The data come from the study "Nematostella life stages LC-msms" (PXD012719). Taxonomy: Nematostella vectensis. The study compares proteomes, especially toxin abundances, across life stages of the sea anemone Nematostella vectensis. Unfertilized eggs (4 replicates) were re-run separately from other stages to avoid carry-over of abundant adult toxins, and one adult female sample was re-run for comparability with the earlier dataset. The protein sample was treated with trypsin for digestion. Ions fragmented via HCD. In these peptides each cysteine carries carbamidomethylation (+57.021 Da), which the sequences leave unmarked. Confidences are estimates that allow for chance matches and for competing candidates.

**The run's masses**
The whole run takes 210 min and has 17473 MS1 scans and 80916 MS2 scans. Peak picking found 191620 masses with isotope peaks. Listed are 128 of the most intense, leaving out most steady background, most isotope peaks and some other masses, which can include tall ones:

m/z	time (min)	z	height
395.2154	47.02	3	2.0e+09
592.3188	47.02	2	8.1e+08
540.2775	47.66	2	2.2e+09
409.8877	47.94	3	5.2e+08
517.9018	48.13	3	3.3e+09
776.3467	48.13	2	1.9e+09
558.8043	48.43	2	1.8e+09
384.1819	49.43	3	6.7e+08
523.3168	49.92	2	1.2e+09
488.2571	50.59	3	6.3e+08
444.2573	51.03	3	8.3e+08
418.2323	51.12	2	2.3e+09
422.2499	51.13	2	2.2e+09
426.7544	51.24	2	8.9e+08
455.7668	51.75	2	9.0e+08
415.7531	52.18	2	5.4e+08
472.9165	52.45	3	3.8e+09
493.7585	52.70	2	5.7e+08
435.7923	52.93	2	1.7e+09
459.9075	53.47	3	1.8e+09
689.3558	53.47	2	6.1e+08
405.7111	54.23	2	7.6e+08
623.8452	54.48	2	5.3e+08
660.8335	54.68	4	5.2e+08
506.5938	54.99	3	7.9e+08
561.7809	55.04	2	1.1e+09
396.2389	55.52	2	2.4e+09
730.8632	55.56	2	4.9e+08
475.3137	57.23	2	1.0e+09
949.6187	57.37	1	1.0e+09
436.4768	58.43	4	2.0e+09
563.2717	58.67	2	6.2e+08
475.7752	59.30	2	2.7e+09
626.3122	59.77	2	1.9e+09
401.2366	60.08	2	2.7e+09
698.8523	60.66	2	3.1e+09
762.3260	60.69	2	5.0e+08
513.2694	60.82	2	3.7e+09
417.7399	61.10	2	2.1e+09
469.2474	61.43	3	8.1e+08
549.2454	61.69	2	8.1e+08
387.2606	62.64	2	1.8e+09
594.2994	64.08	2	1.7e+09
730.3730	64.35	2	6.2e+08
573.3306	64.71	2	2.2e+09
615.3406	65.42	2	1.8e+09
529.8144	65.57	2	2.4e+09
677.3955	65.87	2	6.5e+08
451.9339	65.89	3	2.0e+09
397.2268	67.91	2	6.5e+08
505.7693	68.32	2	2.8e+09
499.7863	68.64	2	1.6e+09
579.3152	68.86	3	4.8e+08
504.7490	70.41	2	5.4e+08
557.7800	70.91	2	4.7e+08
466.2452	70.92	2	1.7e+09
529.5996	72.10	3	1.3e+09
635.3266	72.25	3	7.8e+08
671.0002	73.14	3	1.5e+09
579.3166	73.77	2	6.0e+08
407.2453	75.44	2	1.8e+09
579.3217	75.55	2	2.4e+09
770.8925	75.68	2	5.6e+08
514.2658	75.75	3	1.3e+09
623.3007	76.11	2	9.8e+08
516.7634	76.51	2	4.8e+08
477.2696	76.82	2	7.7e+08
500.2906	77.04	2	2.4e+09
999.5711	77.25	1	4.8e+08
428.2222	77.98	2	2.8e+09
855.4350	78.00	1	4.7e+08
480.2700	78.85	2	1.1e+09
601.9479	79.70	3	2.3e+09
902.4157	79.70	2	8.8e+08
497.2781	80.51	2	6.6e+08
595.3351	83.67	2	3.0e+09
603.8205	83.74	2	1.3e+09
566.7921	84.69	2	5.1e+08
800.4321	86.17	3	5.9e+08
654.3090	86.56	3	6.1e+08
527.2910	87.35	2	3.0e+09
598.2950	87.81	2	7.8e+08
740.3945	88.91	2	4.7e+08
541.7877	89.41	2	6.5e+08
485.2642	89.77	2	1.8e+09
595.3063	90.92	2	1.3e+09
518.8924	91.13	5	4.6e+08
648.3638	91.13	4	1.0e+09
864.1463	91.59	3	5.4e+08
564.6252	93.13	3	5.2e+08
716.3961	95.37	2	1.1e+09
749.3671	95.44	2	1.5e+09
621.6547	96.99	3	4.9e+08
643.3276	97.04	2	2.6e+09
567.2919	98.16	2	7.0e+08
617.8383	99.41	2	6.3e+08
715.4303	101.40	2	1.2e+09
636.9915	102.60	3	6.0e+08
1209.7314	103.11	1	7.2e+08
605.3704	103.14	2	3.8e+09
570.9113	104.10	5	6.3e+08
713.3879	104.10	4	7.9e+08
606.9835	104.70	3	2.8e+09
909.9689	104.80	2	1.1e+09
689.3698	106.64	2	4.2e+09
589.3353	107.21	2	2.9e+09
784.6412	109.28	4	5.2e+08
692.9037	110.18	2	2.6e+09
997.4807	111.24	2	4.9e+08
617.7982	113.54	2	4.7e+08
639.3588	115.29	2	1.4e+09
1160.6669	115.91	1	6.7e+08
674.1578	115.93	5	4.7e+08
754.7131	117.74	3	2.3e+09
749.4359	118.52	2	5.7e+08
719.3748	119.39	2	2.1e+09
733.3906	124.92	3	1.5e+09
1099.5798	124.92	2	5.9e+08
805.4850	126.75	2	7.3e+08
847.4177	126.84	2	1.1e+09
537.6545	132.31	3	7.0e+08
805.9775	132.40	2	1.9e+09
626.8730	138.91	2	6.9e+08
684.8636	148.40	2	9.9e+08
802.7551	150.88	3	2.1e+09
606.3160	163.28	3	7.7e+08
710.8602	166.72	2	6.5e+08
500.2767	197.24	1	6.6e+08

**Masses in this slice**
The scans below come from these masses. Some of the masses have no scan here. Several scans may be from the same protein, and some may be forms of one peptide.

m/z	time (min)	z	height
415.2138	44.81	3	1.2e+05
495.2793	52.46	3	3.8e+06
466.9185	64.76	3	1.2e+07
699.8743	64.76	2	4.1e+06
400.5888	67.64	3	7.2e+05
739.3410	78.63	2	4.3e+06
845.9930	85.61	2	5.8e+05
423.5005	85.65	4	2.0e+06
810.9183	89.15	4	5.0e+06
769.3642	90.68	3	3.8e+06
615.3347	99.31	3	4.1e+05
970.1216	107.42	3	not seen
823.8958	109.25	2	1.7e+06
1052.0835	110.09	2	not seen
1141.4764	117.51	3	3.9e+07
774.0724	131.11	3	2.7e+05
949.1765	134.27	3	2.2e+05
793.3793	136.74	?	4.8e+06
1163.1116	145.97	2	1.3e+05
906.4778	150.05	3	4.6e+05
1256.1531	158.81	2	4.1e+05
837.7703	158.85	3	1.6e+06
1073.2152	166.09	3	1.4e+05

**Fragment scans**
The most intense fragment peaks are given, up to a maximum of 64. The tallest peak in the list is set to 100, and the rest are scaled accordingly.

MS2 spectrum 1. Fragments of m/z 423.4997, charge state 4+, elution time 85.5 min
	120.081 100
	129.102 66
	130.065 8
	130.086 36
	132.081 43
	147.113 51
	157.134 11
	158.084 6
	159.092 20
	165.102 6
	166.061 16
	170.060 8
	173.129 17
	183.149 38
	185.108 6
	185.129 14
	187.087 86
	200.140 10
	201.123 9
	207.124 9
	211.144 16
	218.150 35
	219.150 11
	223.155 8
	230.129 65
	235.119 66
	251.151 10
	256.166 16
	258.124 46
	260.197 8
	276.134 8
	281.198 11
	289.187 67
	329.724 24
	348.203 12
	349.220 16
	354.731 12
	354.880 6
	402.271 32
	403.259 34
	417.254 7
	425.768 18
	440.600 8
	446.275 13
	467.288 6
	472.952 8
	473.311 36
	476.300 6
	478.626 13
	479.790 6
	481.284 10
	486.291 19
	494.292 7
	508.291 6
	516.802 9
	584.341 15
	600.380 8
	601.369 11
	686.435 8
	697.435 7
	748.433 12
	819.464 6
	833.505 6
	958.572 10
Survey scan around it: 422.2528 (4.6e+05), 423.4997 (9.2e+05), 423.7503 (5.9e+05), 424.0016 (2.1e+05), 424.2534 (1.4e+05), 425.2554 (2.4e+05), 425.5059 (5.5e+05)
Fragment ions: 147.11 [y1 +K] | 218.15 [y2 +A] | 289.19 [y3 +A] | 402.27 [y4 +I] | 473.31 [y5 +A] | 601.37 [y6 +Q] | 748.43 [y7 +F] | 958.57 [y9 +PI] | 479.79 [y9^2+] | 600.38 [y11^2+ +IK] | 446.28 [y12^3+ +H] | 478.63 [y13^3+ +P] | 258.12 [b2 +AW] | 129.10 [y1-18] | 130.09 [y1-17] | 200.14 [y2-18] | 201.12 [y2-17] | 584.34 [y6-17] | 230.13 [a2] | 157.13 [int(AI-28)] | 183.15 [int(PI-28)] | 185.13 [int(AI)] | 207.12 [int(PH-28)] | 211.14 [int(PI)] | 223.16 [int(HI-28)] | 235.12 [int(PH)] | 251.15 [int(HI)] | 256.17 [int(AIA)] | 276.13 [int(FQ)] | 348.20 [int(PHI)] | 476.30 [int(PHIK)] | 686.44 [int(PHIKPI)] | 120.08 [imm(F)] | 159.09 [imm(W)]
Top candidate: AWPHIKPIFQAIAAK
Conf.: almost certain
Could also be: none found
Protein: 6-phosphogluconate dehydrogenase, decarboxylating (NEMVEDRAFT_v1g230495, A7SLT6)

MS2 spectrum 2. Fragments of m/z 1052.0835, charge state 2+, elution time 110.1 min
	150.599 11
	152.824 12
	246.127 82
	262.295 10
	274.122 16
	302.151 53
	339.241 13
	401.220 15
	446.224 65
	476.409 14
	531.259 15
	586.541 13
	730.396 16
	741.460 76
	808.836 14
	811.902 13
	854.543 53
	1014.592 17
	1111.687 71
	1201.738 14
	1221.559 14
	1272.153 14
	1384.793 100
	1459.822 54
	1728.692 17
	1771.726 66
Fragment ions: 446.22 [y4] | 1459.82 [y13] | 302.15 [b3 +VMA] | 401.22 [b4 +V] | 339.24 [int(PLK)]
Top candidate: VMAVLEPLKVTITNFPSDK with an M+1 precursor
Conf.: about even
Could also be: none found
Protein: Probable glutamine--tRNA ligase (NEMVEDRAFT_v1g167786, A7S8N2), if the peptide is right

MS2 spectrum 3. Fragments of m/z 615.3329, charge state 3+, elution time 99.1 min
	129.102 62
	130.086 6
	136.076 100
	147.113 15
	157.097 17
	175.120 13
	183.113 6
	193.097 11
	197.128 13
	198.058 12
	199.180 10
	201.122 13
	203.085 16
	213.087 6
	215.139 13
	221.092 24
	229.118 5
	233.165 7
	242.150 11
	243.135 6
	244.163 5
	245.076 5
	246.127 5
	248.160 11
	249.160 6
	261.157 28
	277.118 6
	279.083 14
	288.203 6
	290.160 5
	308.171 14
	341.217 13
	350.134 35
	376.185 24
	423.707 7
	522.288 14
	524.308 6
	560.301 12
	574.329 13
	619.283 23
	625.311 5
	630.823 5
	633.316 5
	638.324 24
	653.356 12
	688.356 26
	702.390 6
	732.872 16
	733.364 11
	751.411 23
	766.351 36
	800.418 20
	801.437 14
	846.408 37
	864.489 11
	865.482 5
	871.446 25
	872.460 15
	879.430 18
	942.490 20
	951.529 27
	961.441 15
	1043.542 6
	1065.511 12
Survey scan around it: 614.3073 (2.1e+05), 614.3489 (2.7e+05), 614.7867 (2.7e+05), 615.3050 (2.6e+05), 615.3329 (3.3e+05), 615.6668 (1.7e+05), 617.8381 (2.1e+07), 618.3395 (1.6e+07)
Fragment ions: 147.11 [y1 +K] | 248.16 [y2 +T] | 524.31 [y4 +YL] | 653.36 [y5 +E] | 800.42 [y6 +F] | 871.45 [y7 +A] | 942.49 [y8 +A] | 1043.54 [y9 +T] | 560.30 [b6] | 688.36 [b7 +Q] | 801.44 [b8 +L] | 129.10 [y1-18] | 130.09 [y1-17] | 733.36 [b14-18^2+] | 136.08 [imm(Y)]
Top candidate: KVSSSAQLTAAFEYLTK
Conf.: almost certain
Could also be: none found
Protein: Probable glutamine--tRNA ligase (NEMVEDRAFT_v1g167786, A7S8N2)

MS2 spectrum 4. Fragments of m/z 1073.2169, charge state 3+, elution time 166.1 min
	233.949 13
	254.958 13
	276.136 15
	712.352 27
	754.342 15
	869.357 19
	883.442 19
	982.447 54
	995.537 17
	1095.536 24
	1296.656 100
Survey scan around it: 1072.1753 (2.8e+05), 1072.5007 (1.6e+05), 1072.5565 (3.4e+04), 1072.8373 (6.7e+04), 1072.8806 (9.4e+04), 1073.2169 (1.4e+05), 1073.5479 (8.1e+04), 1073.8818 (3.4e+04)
Fragment ions: 754.34 [y7] | 869.36 [y8 +D] | 982.45 [y9 +I] | 1095.54 [y10 +I] | 1296.66 [b13]
Top candidate: AGSAVDAFIDHLVPLLESGDIIIDGGNSEYK with an M+2 precursor
Conf.: about even
Could also be: none found
Protein: 6-phosphogluconate dehydrogenase, decarboxylating (NEMVEDRAFT_v1g230495, A7SLT6), if the peptide is right

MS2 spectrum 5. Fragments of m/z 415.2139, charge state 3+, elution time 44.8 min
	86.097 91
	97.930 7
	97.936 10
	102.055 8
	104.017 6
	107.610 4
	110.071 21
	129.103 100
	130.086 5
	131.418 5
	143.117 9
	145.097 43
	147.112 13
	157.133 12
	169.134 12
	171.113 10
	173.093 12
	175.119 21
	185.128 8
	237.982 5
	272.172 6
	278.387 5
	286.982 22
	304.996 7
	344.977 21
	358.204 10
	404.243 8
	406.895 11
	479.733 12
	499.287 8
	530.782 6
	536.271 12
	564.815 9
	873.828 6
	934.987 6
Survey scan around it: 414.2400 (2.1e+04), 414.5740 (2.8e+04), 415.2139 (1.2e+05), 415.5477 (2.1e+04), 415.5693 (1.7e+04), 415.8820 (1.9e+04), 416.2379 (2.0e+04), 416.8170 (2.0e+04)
Fragment ions: 175.12 [y1 +R] | 272.17 [y2 +P] | 479.73 [y8^2+] | 536.27 [y9^2+ +I] | 173.09 [b2 +TA] | 145.10 [a2] | 86.10 [imm(L/I)] | 102.06 [imm(E)]
Top candidate: TAINEGEEKPR
Conf.: highly likely
Could also be: none found
Protein: Uncharacterized protein (NEMVEDRAFT_v1g173776, A7SSA9)

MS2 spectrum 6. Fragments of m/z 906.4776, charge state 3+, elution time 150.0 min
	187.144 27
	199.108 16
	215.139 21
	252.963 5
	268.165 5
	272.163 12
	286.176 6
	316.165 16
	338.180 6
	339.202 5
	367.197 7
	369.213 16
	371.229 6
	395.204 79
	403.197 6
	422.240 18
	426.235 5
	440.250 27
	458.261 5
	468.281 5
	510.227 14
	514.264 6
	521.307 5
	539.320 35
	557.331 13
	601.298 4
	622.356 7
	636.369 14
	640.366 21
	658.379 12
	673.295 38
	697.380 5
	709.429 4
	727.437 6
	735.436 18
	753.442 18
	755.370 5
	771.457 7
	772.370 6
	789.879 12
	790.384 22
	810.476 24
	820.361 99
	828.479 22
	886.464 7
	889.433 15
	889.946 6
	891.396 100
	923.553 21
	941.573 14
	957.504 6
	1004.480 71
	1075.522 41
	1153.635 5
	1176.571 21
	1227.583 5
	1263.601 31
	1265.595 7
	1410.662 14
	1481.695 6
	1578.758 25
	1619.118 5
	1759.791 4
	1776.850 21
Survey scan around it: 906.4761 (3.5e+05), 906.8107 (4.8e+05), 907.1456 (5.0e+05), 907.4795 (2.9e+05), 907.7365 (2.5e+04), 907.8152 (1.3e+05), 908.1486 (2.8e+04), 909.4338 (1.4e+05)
Fragment ions: 338.18 [y2 +YR] | 395.20 [y3 +G] | 510.23 [y4 +D] | 673.30 [y5 +Y] | 820.36 [y6 +F] | 891.40 [y7 +A] | 1004.48 [y8 +L] | 1075.52 [y9 +A] | 1176.57 [y10 +T] | 1263.60 [y11 +S] | 1410.66 [y12 +F] | 1481.70 [y13 +A] | 1578.76 [y14 +P] | 789.88 [y14^2+] | 1776.85 [y16 +PT] | 215.14 [b2 +TI] | 286.18 [b3 +A] | 458.26 [b5 +TA] | 557.33 [b6 +V] | 658.38 [b7 +T] | 771.46 [b8 +L] | 828.48 [b9 +G] | 941.57 [b10 +I] | 268.17 [b3-18] | 369.21 [b4-18] | 440.25 [b5-18] | 539.32 [b6-18] | 640.37 [b7-18] | 753.44 [b8-18] | 810.48 [b9-18] | 923.55 [b10-18] | 187.14 [a2] | 199.11 [int(PT)] | 272.16 [int(TAV)] | 316.17 [int(PAF)] | 367.20 [int(PTPA)] | 371.23 [int(VTLG)] | 403.20 [int(PAFS)] | 514.26 [int(PTPAF)] | 601.30 [int(PTPAFS)] | 790.38 [y14^2+ M+1]
Top candidate: TIATAVTLGIPTPAFSTALAFYDGYR
Conf.: almost certain
Could also be: none found
Protein: 6-phosphogluconate dehydrogenase, decarboxylating (NEMVEDRAFT_v1g230495, A7SLT6)

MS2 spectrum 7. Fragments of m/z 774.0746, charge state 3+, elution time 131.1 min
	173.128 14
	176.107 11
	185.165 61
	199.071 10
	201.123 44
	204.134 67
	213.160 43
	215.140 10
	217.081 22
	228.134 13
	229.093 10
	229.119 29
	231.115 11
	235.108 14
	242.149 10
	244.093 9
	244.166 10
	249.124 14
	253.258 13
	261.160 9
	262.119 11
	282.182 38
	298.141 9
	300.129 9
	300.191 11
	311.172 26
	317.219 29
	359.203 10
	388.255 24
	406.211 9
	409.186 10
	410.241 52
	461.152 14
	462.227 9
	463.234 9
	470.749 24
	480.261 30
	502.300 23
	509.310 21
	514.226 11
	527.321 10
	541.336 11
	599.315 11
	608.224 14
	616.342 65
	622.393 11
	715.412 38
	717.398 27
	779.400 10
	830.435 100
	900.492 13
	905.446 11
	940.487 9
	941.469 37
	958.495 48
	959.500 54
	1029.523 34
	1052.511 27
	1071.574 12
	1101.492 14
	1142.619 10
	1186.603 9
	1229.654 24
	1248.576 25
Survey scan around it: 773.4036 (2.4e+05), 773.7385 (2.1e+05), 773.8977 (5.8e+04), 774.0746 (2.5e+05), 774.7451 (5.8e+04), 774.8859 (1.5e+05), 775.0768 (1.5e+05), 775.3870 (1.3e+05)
Fragment ions: 204.13 [y2 +GK] | 317.22 [y3 +L] | 388.26 [y4 +A] | 502.30 [y5 +N] | 616.34 [y6 +N] | 715.41 [y7 +V] | 830.44 [y8 +D] | 958.50 [y9 +Q] | 1071.57 [y10 +L] | 1186.60 [y11 +D] | 213.16 [b2 +VL] | 300.19 [b3 +S] | 541.34 [b6 +IGA] | 599.32 [y6-17] | 940.49 [y9-18] | 941.47 [y9-17] | 470.75 [y9-18^2+] | 282.18 [b3-18] | 622.39 [b7-18] | 185.17 [a2] | 173.13 [int(LS-28)] | 199.07 [int(SE-18)] | 201.12 [int(LS)] | 217.08 [int(SE)] | 228.13 [int(GAV)] | 229.09 [int(NN)] | 229.12 [int(DL)] | 235.11 [int(FS)] | 242.15 [int(LQ)] | 244.09 [int(QD)] | 300.13 [int(NNA)] | 461.15 [int(SEED)] | 959.50 [y9 M+1]
Top candidate: VLSIGAVFSEEDLQDVNNALGK with an M+2 precursor
Conf.: highly likely
Could also be: none found
Protein: Glycosyl hydrolase family 13 catalytic domain-containing protein (NEMVEDRAFT_v1g122234, A7SL23)

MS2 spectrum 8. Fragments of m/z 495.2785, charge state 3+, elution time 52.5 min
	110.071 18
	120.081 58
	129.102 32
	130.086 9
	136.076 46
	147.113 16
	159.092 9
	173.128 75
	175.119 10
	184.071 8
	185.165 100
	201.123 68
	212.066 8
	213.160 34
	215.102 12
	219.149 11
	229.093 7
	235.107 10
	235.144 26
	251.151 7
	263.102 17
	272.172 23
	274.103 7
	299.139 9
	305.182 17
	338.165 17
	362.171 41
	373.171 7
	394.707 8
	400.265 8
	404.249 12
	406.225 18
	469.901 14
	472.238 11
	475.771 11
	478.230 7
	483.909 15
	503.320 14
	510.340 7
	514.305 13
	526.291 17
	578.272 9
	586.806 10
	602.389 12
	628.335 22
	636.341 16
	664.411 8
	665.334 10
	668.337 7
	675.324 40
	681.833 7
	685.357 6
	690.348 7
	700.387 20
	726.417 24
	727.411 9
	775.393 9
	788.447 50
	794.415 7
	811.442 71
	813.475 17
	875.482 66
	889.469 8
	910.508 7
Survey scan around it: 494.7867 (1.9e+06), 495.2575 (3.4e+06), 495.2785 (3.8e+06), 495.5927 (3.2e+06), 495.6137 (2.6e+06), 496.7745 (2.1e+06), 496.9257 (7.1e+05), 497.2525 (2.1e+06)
Fragment ions: 147.11 [y1 +K] | 811.44 [y7] | 406.23 [y7^2+] | 910.51 [y8 +V] | 586.81 [y10^2+ +DF] | 636.34 [y11^2+ +V] | 213.16 [b2 +VI] | 129.10 [y1-18] | 130.09 [y1-17] | 794.42 [y7-17] | 185.17 [a2] | 362.17 [int(VDF)] | 665.33 [int(PNHTSK)] | 110.07 [imm(H)] | 120.08 [imm(F)]
Top candidate: VIVDFVPNHTSKK
Conf.: highly likely
Could also be: none found
Protein: Glycosyl hydrolase family 13 catalytic domain-containing protein (NEMVEDRAFT_v1g122234, A7SL23)

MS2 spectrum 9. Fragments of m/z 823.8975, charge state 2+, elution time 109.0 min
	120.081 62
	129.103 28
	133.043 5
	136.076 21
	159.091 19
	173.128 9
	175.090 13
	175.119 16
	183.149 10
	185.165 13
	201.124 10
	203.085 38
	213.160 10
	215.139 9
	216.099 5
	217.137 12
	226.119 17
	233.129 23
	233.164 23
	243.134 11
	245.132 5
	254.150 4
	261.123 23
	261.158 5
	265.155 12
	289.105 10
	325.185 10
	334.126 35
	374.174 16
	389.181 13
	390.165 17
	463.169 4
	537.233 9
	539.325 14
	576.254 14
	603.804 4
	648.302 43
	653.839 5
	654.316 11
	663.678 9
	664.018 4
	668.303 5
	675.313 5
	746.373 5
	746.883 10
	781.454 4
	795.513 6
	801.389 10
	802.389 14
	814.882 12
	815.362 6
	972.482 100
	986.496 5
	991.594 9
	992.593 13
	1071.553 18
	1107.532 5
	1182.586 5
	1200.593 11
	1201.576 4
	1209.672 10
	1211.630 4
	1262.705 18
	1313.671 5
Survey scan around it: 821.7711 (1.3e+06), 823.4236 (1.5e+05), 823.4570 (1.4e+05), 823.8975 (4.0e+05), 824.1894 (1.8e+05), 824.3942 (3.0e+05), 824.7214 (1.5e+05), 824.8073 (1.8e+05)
Fragment ions: 648.30 [y6] | 972.48 [y9 +PNL] | 1071.55 [y10 +V] | 1200.59 [y11 +E] | 1313.67 [y12 +I] | 203.09 [b2 +AM] | 334.13 [b3 +M] | 576.25 [b5 +IE] | 675.31 [b6 +V] | 129.10 [y1-18] | 1182.59 [y11-18] | 175.09 [a2] | 325.19 [int(PNL)] | 374.17 [int(MIE)] | 668.30 [int(PNLPMD)]
Top candidate: AMMIEVPNLPMDASK
Conf.: highly likely
Could also be: none found
Protein: Probable glutamine--tRNA ligase (NEMVEDRAFT_v1g167786, A7S8N2)

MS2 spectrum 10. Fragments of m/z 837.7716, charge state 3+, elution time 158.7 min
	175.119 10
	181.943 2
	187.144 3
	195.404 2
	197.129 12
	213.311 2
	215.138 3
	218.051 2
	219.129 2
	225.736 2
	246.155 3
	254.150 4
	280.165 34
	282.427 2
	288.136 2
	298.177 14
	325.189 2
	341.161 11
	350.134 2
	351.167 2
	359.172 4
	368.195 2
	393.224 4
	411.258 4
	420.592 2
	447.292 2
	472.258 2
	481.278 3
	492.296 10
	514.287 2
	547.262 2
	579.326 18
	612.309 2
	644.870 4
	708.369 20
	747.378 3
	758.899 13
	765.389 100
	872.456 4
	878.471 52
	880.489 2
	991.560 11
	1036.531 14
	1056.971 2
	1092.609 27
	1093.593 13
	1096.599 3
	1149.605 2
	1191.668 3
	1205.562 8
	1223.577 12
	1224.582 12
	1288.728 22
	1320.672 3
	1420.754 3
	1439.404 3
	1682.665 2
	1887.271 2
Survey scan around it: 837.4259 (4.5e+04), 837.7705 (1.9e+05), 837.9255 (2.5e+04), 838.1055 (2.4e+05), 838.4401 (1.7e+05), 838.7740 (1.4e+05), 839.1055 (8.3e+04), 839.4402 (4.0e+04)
Fragment ions: 175.12 [y1 +R] | 246.16 [y2 +A] | 393.22 [y3 +F] | 492.30 [y4 +V] | 579.33 [y5 +S] | 708.37 [y6 +E] | 765.39 [y7 +G] | 878.47 [y8 +I] | 991.56 [y9 +L] | 1092.61 [y10 +T] | 1191.67 [y11 +V] | 1288.73 [y12 +P] | 644.87 [y12^2+] | 288.14 [b2 +WT] | 359.17 [b3 +A] | 472.26 [b4 +I] | 872.46 [b8] | 1223.58 [b11 +YGM] | 747.38 [y7-18] | 341.16 [b3-18] | 612.31 [b6-18] | 1205.56 [b11-18] | 187.14 [int(TL-28)] | 197.13 [int(PV)] | 215.14 [int(TL)] | 280.17 [int(PVT-18)] | 298.18 [int(PVT)] | 350.13 [int(EYG)] | 411.26 [int(PVTL)] | 1224.58 [b11 M+1]
Top candidate: WTAISALEYGMPVTLIGESVFAR
Conf.: almost certain
Could also be: none found
Protein: 6-phosphogluconate dehydrogenase, decarboxylating (NEMVEDRAFT_v1g230495, A7SLT6)

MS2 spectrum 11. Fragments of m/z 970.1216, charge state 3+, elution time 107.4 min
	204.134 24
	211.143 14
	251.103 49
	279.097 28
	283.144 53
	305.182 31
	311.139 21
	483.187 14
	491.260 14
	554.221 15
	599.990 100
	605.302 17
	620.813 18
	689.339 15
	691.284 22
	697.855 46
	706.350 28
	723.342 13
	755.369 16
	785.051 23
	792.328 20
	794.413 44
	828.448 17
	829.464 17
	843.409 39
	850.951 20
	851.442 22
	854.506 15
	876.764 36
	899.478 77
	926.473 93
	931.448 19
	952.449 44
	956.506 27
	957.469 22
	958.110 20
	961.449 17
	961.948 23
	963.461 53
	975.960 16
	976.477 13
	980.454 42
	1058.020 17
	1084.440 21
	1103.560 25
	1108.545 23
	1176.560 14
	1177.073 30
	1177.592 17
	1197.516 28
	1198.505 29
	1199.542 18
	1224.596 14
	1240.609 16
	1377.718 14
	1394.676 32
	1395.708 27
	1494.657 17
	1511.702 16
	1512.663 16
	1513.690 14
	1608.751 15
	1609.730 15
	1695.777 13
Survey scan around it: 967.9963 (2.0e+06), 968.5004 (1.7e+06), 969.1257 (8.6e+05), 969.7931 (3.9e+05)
Fragment ions: 204.13 [y2 +GK] | 305.18 [y3 +T] | 491.26 [y4 +W] | 605.30 [y5 +N] | 706.35 [y6 +T] | 843.41 [y7 +H] | 956.51 [y8 +I] | 1103.56 [y9 +F] | 1240.61 [y10 +H] | 620.81 [y10^2+] | 1394.68 [y12 +PG] | 697.86 [y12^2+] | 755.37 [y13^2+ +N(+0.98)] | 976.48 [y17^2+] | 1058.02 [y18^2+ +Y] | 1108.55 [y19^2+ +T] | 1177.07 [y20^2+ +H] | 279.10 [b2 +DY] | 483.19 [b4 +FG] | 554.22 [b5 +A] | 691.28 [b6 +H] | 792.33 [b7 +T] | 1084.44 [b9 +YE] | 1197.52 [b10 +L] | 1512.66 [b13 +LSN(+0.98)] | 1609.73 [b14 +P] | 1494.66 [b13-18] | 1199.54 [b21-18^2+] | 251.10 [a2] | 963.46 [precursor-18^3+] | 283.14 [int(YF-28)] | 311.14 [int(YF)]
Top candidate: DYFGAHTYELLSN(+0.98)PGHFIHTNWTGK with an M+2 precursor
Conf.: highly likely
Could also be: none found
Protein: 6-phosphogluconate dehydrogenase, decarboxylating (NEMVEDRAFT_v1g230495, A7SLT6)

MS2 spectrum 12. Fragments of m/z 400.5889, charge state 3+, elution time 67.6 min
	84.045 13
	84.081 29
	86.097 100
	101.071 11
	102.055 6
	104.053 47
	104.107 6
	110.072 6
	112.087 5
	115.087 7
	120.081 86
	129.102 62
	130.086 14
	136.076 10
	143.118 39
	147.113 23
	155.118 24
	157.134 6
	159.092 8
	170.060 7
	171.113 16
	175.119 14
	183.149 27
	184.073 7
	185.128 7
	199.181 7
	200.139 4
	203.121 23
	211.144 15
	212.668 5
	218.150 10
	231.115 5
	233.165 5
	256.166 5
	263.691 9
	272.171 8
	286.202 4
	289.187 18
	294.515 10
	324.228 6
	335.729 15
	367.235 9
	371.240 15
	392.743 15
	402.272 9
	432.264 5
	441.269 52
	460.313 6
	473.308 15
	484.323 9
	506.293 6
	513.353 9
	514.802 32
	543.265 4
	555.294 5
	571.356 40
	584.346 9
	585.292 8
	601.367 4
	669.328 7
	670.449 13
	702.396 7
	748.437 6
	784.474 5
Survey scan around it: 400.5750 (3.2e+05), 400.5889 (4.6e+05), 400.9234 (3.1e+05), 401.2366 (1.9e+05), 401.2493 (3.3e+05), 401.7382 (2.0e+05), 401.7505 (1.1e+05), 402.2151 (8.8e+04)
Against scan 1, this peptide measures about 491.22 Da lighter. Recurring here: that scan's y1, y2, y3, y4, y5, y6 and y7.
Fragment ions: 147.11 [y1 +K] | 218.15 [y2 +A] | 289.19 [y3 +A] | 402.27 [y4 +I] | 473.31 [y5 +A] | 601.37 [y6 +Q] | 748.44 [y7 +F] | 129.10 [y1-18] | 130.09 [y1-17] | 200.14 [y2-18] | 584.35 [y6-17] | 256.17 [int(AIA)] | 84.05 [imm(Q-17)] | 84.08 [imm(K-17)] | 86.10 [imm(L/I)] | 101.07 [imm(Q)] | 120.08 [imm(F)]
Top candidate: IKPIFQAIAAK
Conf.: almost certain
Could also be: none found
Protein: 6-phosphogluconate dehydrogenase, decarboxylating (NEMVEDRAFT_v1g230495, A7SLT6)

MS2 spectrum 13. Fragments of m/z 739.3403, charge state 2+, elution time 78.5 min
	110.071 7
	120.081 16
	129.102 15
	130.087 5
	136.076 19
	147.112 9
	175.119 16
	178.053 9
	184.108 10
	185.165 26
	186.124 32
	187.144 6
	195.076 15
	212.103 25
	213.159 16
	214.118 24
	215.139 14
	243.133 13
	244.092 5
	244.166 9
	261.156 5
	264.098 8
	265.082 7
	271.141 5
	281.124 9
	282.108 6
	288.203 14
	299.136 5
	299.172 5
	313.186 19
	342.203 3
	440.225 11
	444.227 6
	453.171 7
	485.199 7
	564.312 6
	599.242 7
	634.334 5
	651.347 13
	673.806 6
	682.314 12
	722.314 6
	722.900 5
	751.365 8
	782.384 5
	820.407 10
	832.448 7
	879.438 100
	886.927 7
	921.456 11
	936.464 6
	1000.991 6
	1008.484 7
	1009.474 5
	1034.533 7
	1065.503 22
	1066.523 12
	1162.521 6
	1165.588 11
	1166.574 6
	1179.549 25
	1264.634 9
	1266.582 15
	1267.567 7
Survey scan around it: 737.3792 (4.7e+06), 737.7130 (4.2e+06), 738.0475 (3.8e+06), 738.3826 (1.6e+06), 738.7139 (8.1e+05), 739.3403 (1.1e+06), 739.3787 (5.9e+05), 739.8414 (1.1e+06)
Fragment ions: 175.12 [y1 +R] | 288.20 [y2 +L] | 564.31 [y4 +FE] | 651.35 [y5 +S] | 782.38 [y6 +M] | 879.44 [y7 +P] | 440.23 [y7^2+] | 1008.48 [y8 +E] | 1065.50 [y9 +G] | 1179.55 [y10 +N] | 1266.58 [y11 +S] | 682.31 [y12^2+ +P] | 212.10 [b2 +NP] | 299.14 [b3 +S] | 599.24 [b6 +NGE] | 1162.52 [y10-17] | 673.81 [y12-17^2+] | 195.08 [b2-17] | 281.12 [b3-18] | 282.11 [b3-17] | 453.17 [b5-17] | 184.11 [a2] | 271.14 [a3] | 215.14 [int(EL-28)] | 243.13 [int(EL)] | 485.20 [int(PSNGE)] | 120.08 [imm(F)]
Top candidate: NPSNGEPMSFELR
Conf.: almost certain
Could also be: none found
Protein: Uncharacterized protein (NEMVEDRAFT_v1g246962, A7SRM2)

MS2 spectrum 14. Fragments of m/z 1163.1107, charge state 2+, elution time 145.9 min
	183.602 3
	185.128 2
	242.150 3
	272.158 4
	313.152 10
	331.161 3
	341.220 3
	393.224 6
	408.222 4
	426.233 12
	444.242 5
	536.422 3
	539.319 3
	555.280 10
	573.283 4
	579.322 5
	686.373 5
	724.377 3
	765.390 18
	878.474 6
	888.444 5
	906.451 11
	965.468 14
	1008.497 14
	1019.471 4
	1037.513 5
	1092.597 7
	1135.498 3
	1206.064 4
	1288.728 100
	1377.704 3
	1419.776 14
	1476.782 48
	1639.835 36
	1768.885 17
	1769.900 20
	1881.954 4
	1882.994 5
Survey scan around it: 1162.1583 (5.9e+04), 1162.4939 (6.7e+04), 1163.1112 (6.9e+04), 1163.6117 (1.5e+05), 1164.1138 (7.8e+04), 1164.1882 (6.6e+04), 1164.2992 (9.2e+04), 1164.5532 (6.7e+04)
Against scan 10, this peptide measures about 186.09 Da lighter. The peaks in common include scan 10's y3, y5, y7, y8, y10 and y12. Moved by the same mass: scan 10's b8 to 686.37 (b7 here), b11 to 1037.51 (b10 here).
Fragment ions: 393.22 [y3 +FAR] | 579.32 [y5 +SV] | 765.39 [y7 +GE] | 878.47 [y8 +I] | 1092.60 [y10 +TL] | 1288.73 [y12 +PV] | 1419.78 [y13 +M] | 1476.78 [y14 +G] | 1639.84 [y15 +Y] | 1768.89 [y16 +E] | 1881.95 [y17 +L] | 444.24 [b5] | 686.37 [b7 +LE] | 906.45 [b9 +YG] | 1037.51 [b10 +M] | 426.23 [b5-18] | 539.32 [b6-18] | 888.44 [b9-18] | 1019.47 [b10-18] | 185.13 [int(AI)] | 272.16 [int(AIS)] | 1769.90 [y16 M+1]
Top candidate: TAISALEYGMPVTLIGESVFAR
Conf.: almost certain
Could also be: none found
Protein: 6-phosphogluconate dehydrogenase, decarboxylating (NEMVEDRAFT_v1g230495, A7SLT6)

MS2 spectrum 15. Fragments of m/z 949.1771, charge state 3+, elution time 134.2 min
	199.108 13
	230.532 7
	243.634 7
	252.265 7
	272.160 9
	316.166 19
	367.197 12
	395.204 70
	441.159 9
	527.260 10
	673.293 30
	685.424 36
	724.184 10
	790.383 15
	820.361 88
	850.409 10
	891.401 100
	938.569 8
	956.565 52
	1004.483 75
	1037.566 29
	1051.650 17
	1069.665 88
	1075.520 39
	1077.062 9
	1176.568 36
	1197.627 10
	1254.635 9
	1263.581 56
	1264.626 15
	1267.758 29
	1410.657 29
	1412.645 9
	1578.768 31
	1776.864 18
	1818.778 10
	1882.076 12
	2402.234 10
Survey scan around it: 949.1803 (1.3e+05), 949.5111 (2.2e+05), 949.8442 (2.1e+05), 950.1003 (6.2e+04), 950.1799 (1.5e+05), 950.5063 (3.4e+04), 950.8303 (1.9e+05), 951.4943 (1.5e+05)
Against scan 6, this peptide measures about 128.10 Da heavier. Shared peaks include that scan's y6, y7, y8, y9, y10, y12, y14 and y16. Shifted by that mass: that scan's b6 to 685.42 (b7 here), b9 to 956.57 (b10 here), b10 to 1069.67 (b11 here).
Fragment ions: 395.20 [y3 +GYR] | 673.29 [y5 +YD] | 820.36 [y6 +F] | 891.40 [y7 +A] | 1004.48 [y8 +L] | 1075.52 [y9 +A] | 1176.57 [y10 +T] | 1410.66 [y12 +FS] | 1578.77 [y14 +PA] | 1776.86 [y16 +PT] | 685.42 [b7] | 956.57 [b10 +TLG] | 1069.67 [b11 +I] | 1267.76 [b13 +PT] | 938.57 [b10-18] | 1051.65 [b11-18] | 199.11 [int(PT)] | 272.16 [int(TAV)] | 316.17 [int(PAF)] | 367.20 [int(PTPA)]
Top candidate: KTIATAVTLGIPTPAFSTALAFYDGYR
Conf.: almost certain
Could also be: none found
Protein: 6-phosphogluconate dehydrogenase, decarboxylating (NEMVEDRAFT_v1g230495, A7SLT6)

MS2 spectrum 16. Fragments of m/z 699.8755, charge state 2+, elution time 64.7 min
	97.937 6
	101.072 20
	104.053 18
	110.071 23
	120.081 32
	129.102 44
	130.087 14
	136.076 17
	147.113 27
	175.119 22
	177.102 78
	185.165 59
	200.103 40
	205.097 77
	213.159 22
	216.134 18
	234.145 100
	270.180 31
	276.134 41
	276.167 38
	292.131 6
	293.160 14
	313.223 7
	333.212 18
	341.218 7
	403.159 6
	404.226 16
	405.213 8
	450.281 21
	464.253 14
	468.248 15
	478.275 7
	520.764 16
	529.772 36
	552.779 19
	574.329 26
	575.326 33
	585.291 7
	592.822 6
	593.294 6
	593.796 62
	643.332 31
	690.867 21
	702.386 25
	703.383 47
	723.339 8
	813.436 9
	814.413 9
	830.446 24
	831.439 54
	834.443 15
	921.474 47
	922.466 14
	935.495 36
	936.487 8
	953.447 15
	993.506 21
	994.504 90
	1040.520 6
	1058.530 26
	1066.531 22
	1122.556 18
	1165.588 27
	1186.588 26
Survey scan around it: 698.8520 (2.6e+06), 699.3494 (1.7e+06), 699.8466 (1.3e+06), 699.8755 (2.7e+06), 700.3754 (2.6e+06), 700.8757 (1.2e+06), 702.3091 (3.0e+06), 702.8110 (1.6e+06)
Fragment ions: 147.11 [y1 +K] | 234.15 [y2 +S] | 333.21 [y3 +V] | 464.25 [y4 +M] | 593.29 [y5 +E] | 834.44 [y7 +LQ] | 921.47 [y8 +S] | 1058.53 [y9 +H] | 529.77 [y9^2+] | 1186.59 [y11 +GA] | 593.80 [y11^2+] | 643.33 [y12^2+ +V] | 213.16 [b2 +IV] | 270.18 [b3 +G] | 341.22 [b4 +A] | 478.28 [b5 +H] | 935.50 [b9] | 468.25 [b9^2+] | 1066.53 [b10 +M] | 1165.59 [b11 +V] | 129.10 [y1-18] | 130.09 [y1-17] | 216.13 [y2-18] | 1040.52 [y9-18] | 520.76 [y9-18^2+] | 585.29 [y11-17^2+] | 185.17 [a2] | 313.22 [a4] | 450.28 [a5] | 690.87 [precursor-18^2+] | 101.07 [imm(Q)] | 104.05 [imm(M)] | 110.07 [imm(H)]
Top candidate: IVGAHSLQEMVSK
Conf.: almost certain
Could also be: none found
Protein: 6-phosphogluconate dehydrogenase, decarboxylating (NEMVEDRAFT_v1g230495, A7SLT6)

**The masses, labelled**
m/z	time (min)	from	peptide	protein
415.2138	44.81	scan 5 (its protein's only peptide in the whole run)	TAINEGEEKPR	Uncharacterized protein (A7SSA9) (rests on one peptide)
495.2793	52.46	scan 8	VIVDFVPNHTSKK	Glycosyl hydrolase family 13 catalytic domain-containing protein (A7SL23)
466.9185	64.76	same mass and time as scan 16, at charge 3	IVGAHSLQEMVSK	6-phosphogluconate dehydrogenase, decarboxylating (A7SLT6)
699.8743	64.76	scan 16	IVGAHSLQEMVSK	6-phosphogluconate dehydrogenase, decarboxylating (A7SLT6)
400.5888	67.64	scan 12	IKPIFQAIAAK	6-phosphogluconate dehydrogenase, decarboxylating (A7SLT6)
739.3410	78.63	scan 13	NPSNGEPMSFELR	Uncharacterized protein (A7SRM2)
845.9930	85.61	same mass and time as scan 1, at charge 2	AWPHIKPIFQAIAAK	6-phosphogluconate dehydrogenase, decarboxylating (A7SLT6)
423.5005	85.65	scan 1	AWPHIKPIFQAIAAK	6-phosphogluconate dehydrogenase, decarboxylating (A7SLT6)
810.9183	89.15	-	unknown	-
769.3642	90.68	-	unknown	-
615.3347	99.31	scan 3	KVSSSAQLTAAFEYLTK	Probable glutamine--tRNA ligase (A7S8N2)
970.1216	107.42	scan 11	DYFGAHTYELLSN(+0.98)PGHFIHTNWTGK with an M+2 precursor	6-phosphogluconate dehydrogenase, decarboxylating (A7SLT6)
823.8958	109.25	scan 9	AMMIEVPNLPMDASK	Probable glutamine--tRNA ligase (A7S8N2)
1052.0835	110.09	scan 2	VMAVLEPLKVTITNFPSDK with an M+1 precursor (uncertain)	Probable glutamine--tRNA ligase (A7S8N2), if the peptide is right
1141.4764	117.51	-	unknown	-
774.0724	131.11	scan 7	VLSIGAVFSEEDLQDVNNALGK with an M+2 precursor	Glycosyl hydrolase family 13 catalytic domain-containing protein (A7SL23)
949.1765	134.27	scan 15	KTIATAVTLGIPTPAFSTALAFYDGYR	6-phosphogluconate dehydrogenase, decarboxylating (A7SLT6)
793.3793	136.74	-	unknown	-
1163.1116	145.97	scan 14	TAISALEYGMPVTLIGESVFAR	6-phosphogluconate dehydrogenase, decarboxylating (A7SLT6)
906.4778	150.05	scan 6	TIATAVTLGIPTPAFSTALAFYDGYR	6-phosphogluconate dehydrogenase, decarboxylating (A7SLT6)
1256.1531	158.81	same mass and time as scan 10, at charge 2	WTAISALEYGMPVTLIGESVFAR	6-phosphogluconate dehydrogenase, decarboxylating (A7SLT6)
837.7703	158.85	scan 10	WTAISALEYGMPVTLIGESVFAR	6-phosphogluconate dehydrogenase, decarboxylating (A7SLT6)
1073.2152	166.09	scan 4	AGSAVDAFIDHLVPLLESGDIIIDGGNSEYK with an M+2 precursor (uncertain)	6-phosphogluconate dehydrogenase, decarboxylating (A7SLT6), if the peptide is right

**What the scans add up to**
- Scans 1, 6, 10, 11, 12, 14, 15 and 16: 8 peptides of 6-phosphogluconate dehydrogenase, decarboxylating (NEMVEDRAFT_v1g230495, A7SLT6). These scans cover residues 54-66, 151-165, 267-289, 409-435 and 449-473 of its 484 residues. Scan 4 may belong here too.
- Scans 3 and 9: 2 peptides of Probable glutamine--tRNA ligase (NEMVEDRAFT_v1g167786, A7S8N2). These scans cover residues 77-93 and 587-601 of its 776 residues. Scan 2 may belong here too.
- Scans 7 and 8: 2 peptides of Glycosyl hydrolase family 13 catalytic domain-containing protein (NEMVEDRAFT_v1g122234, A7SL23). These scans cover residues 19-40 and 58-70 of its 195 residues.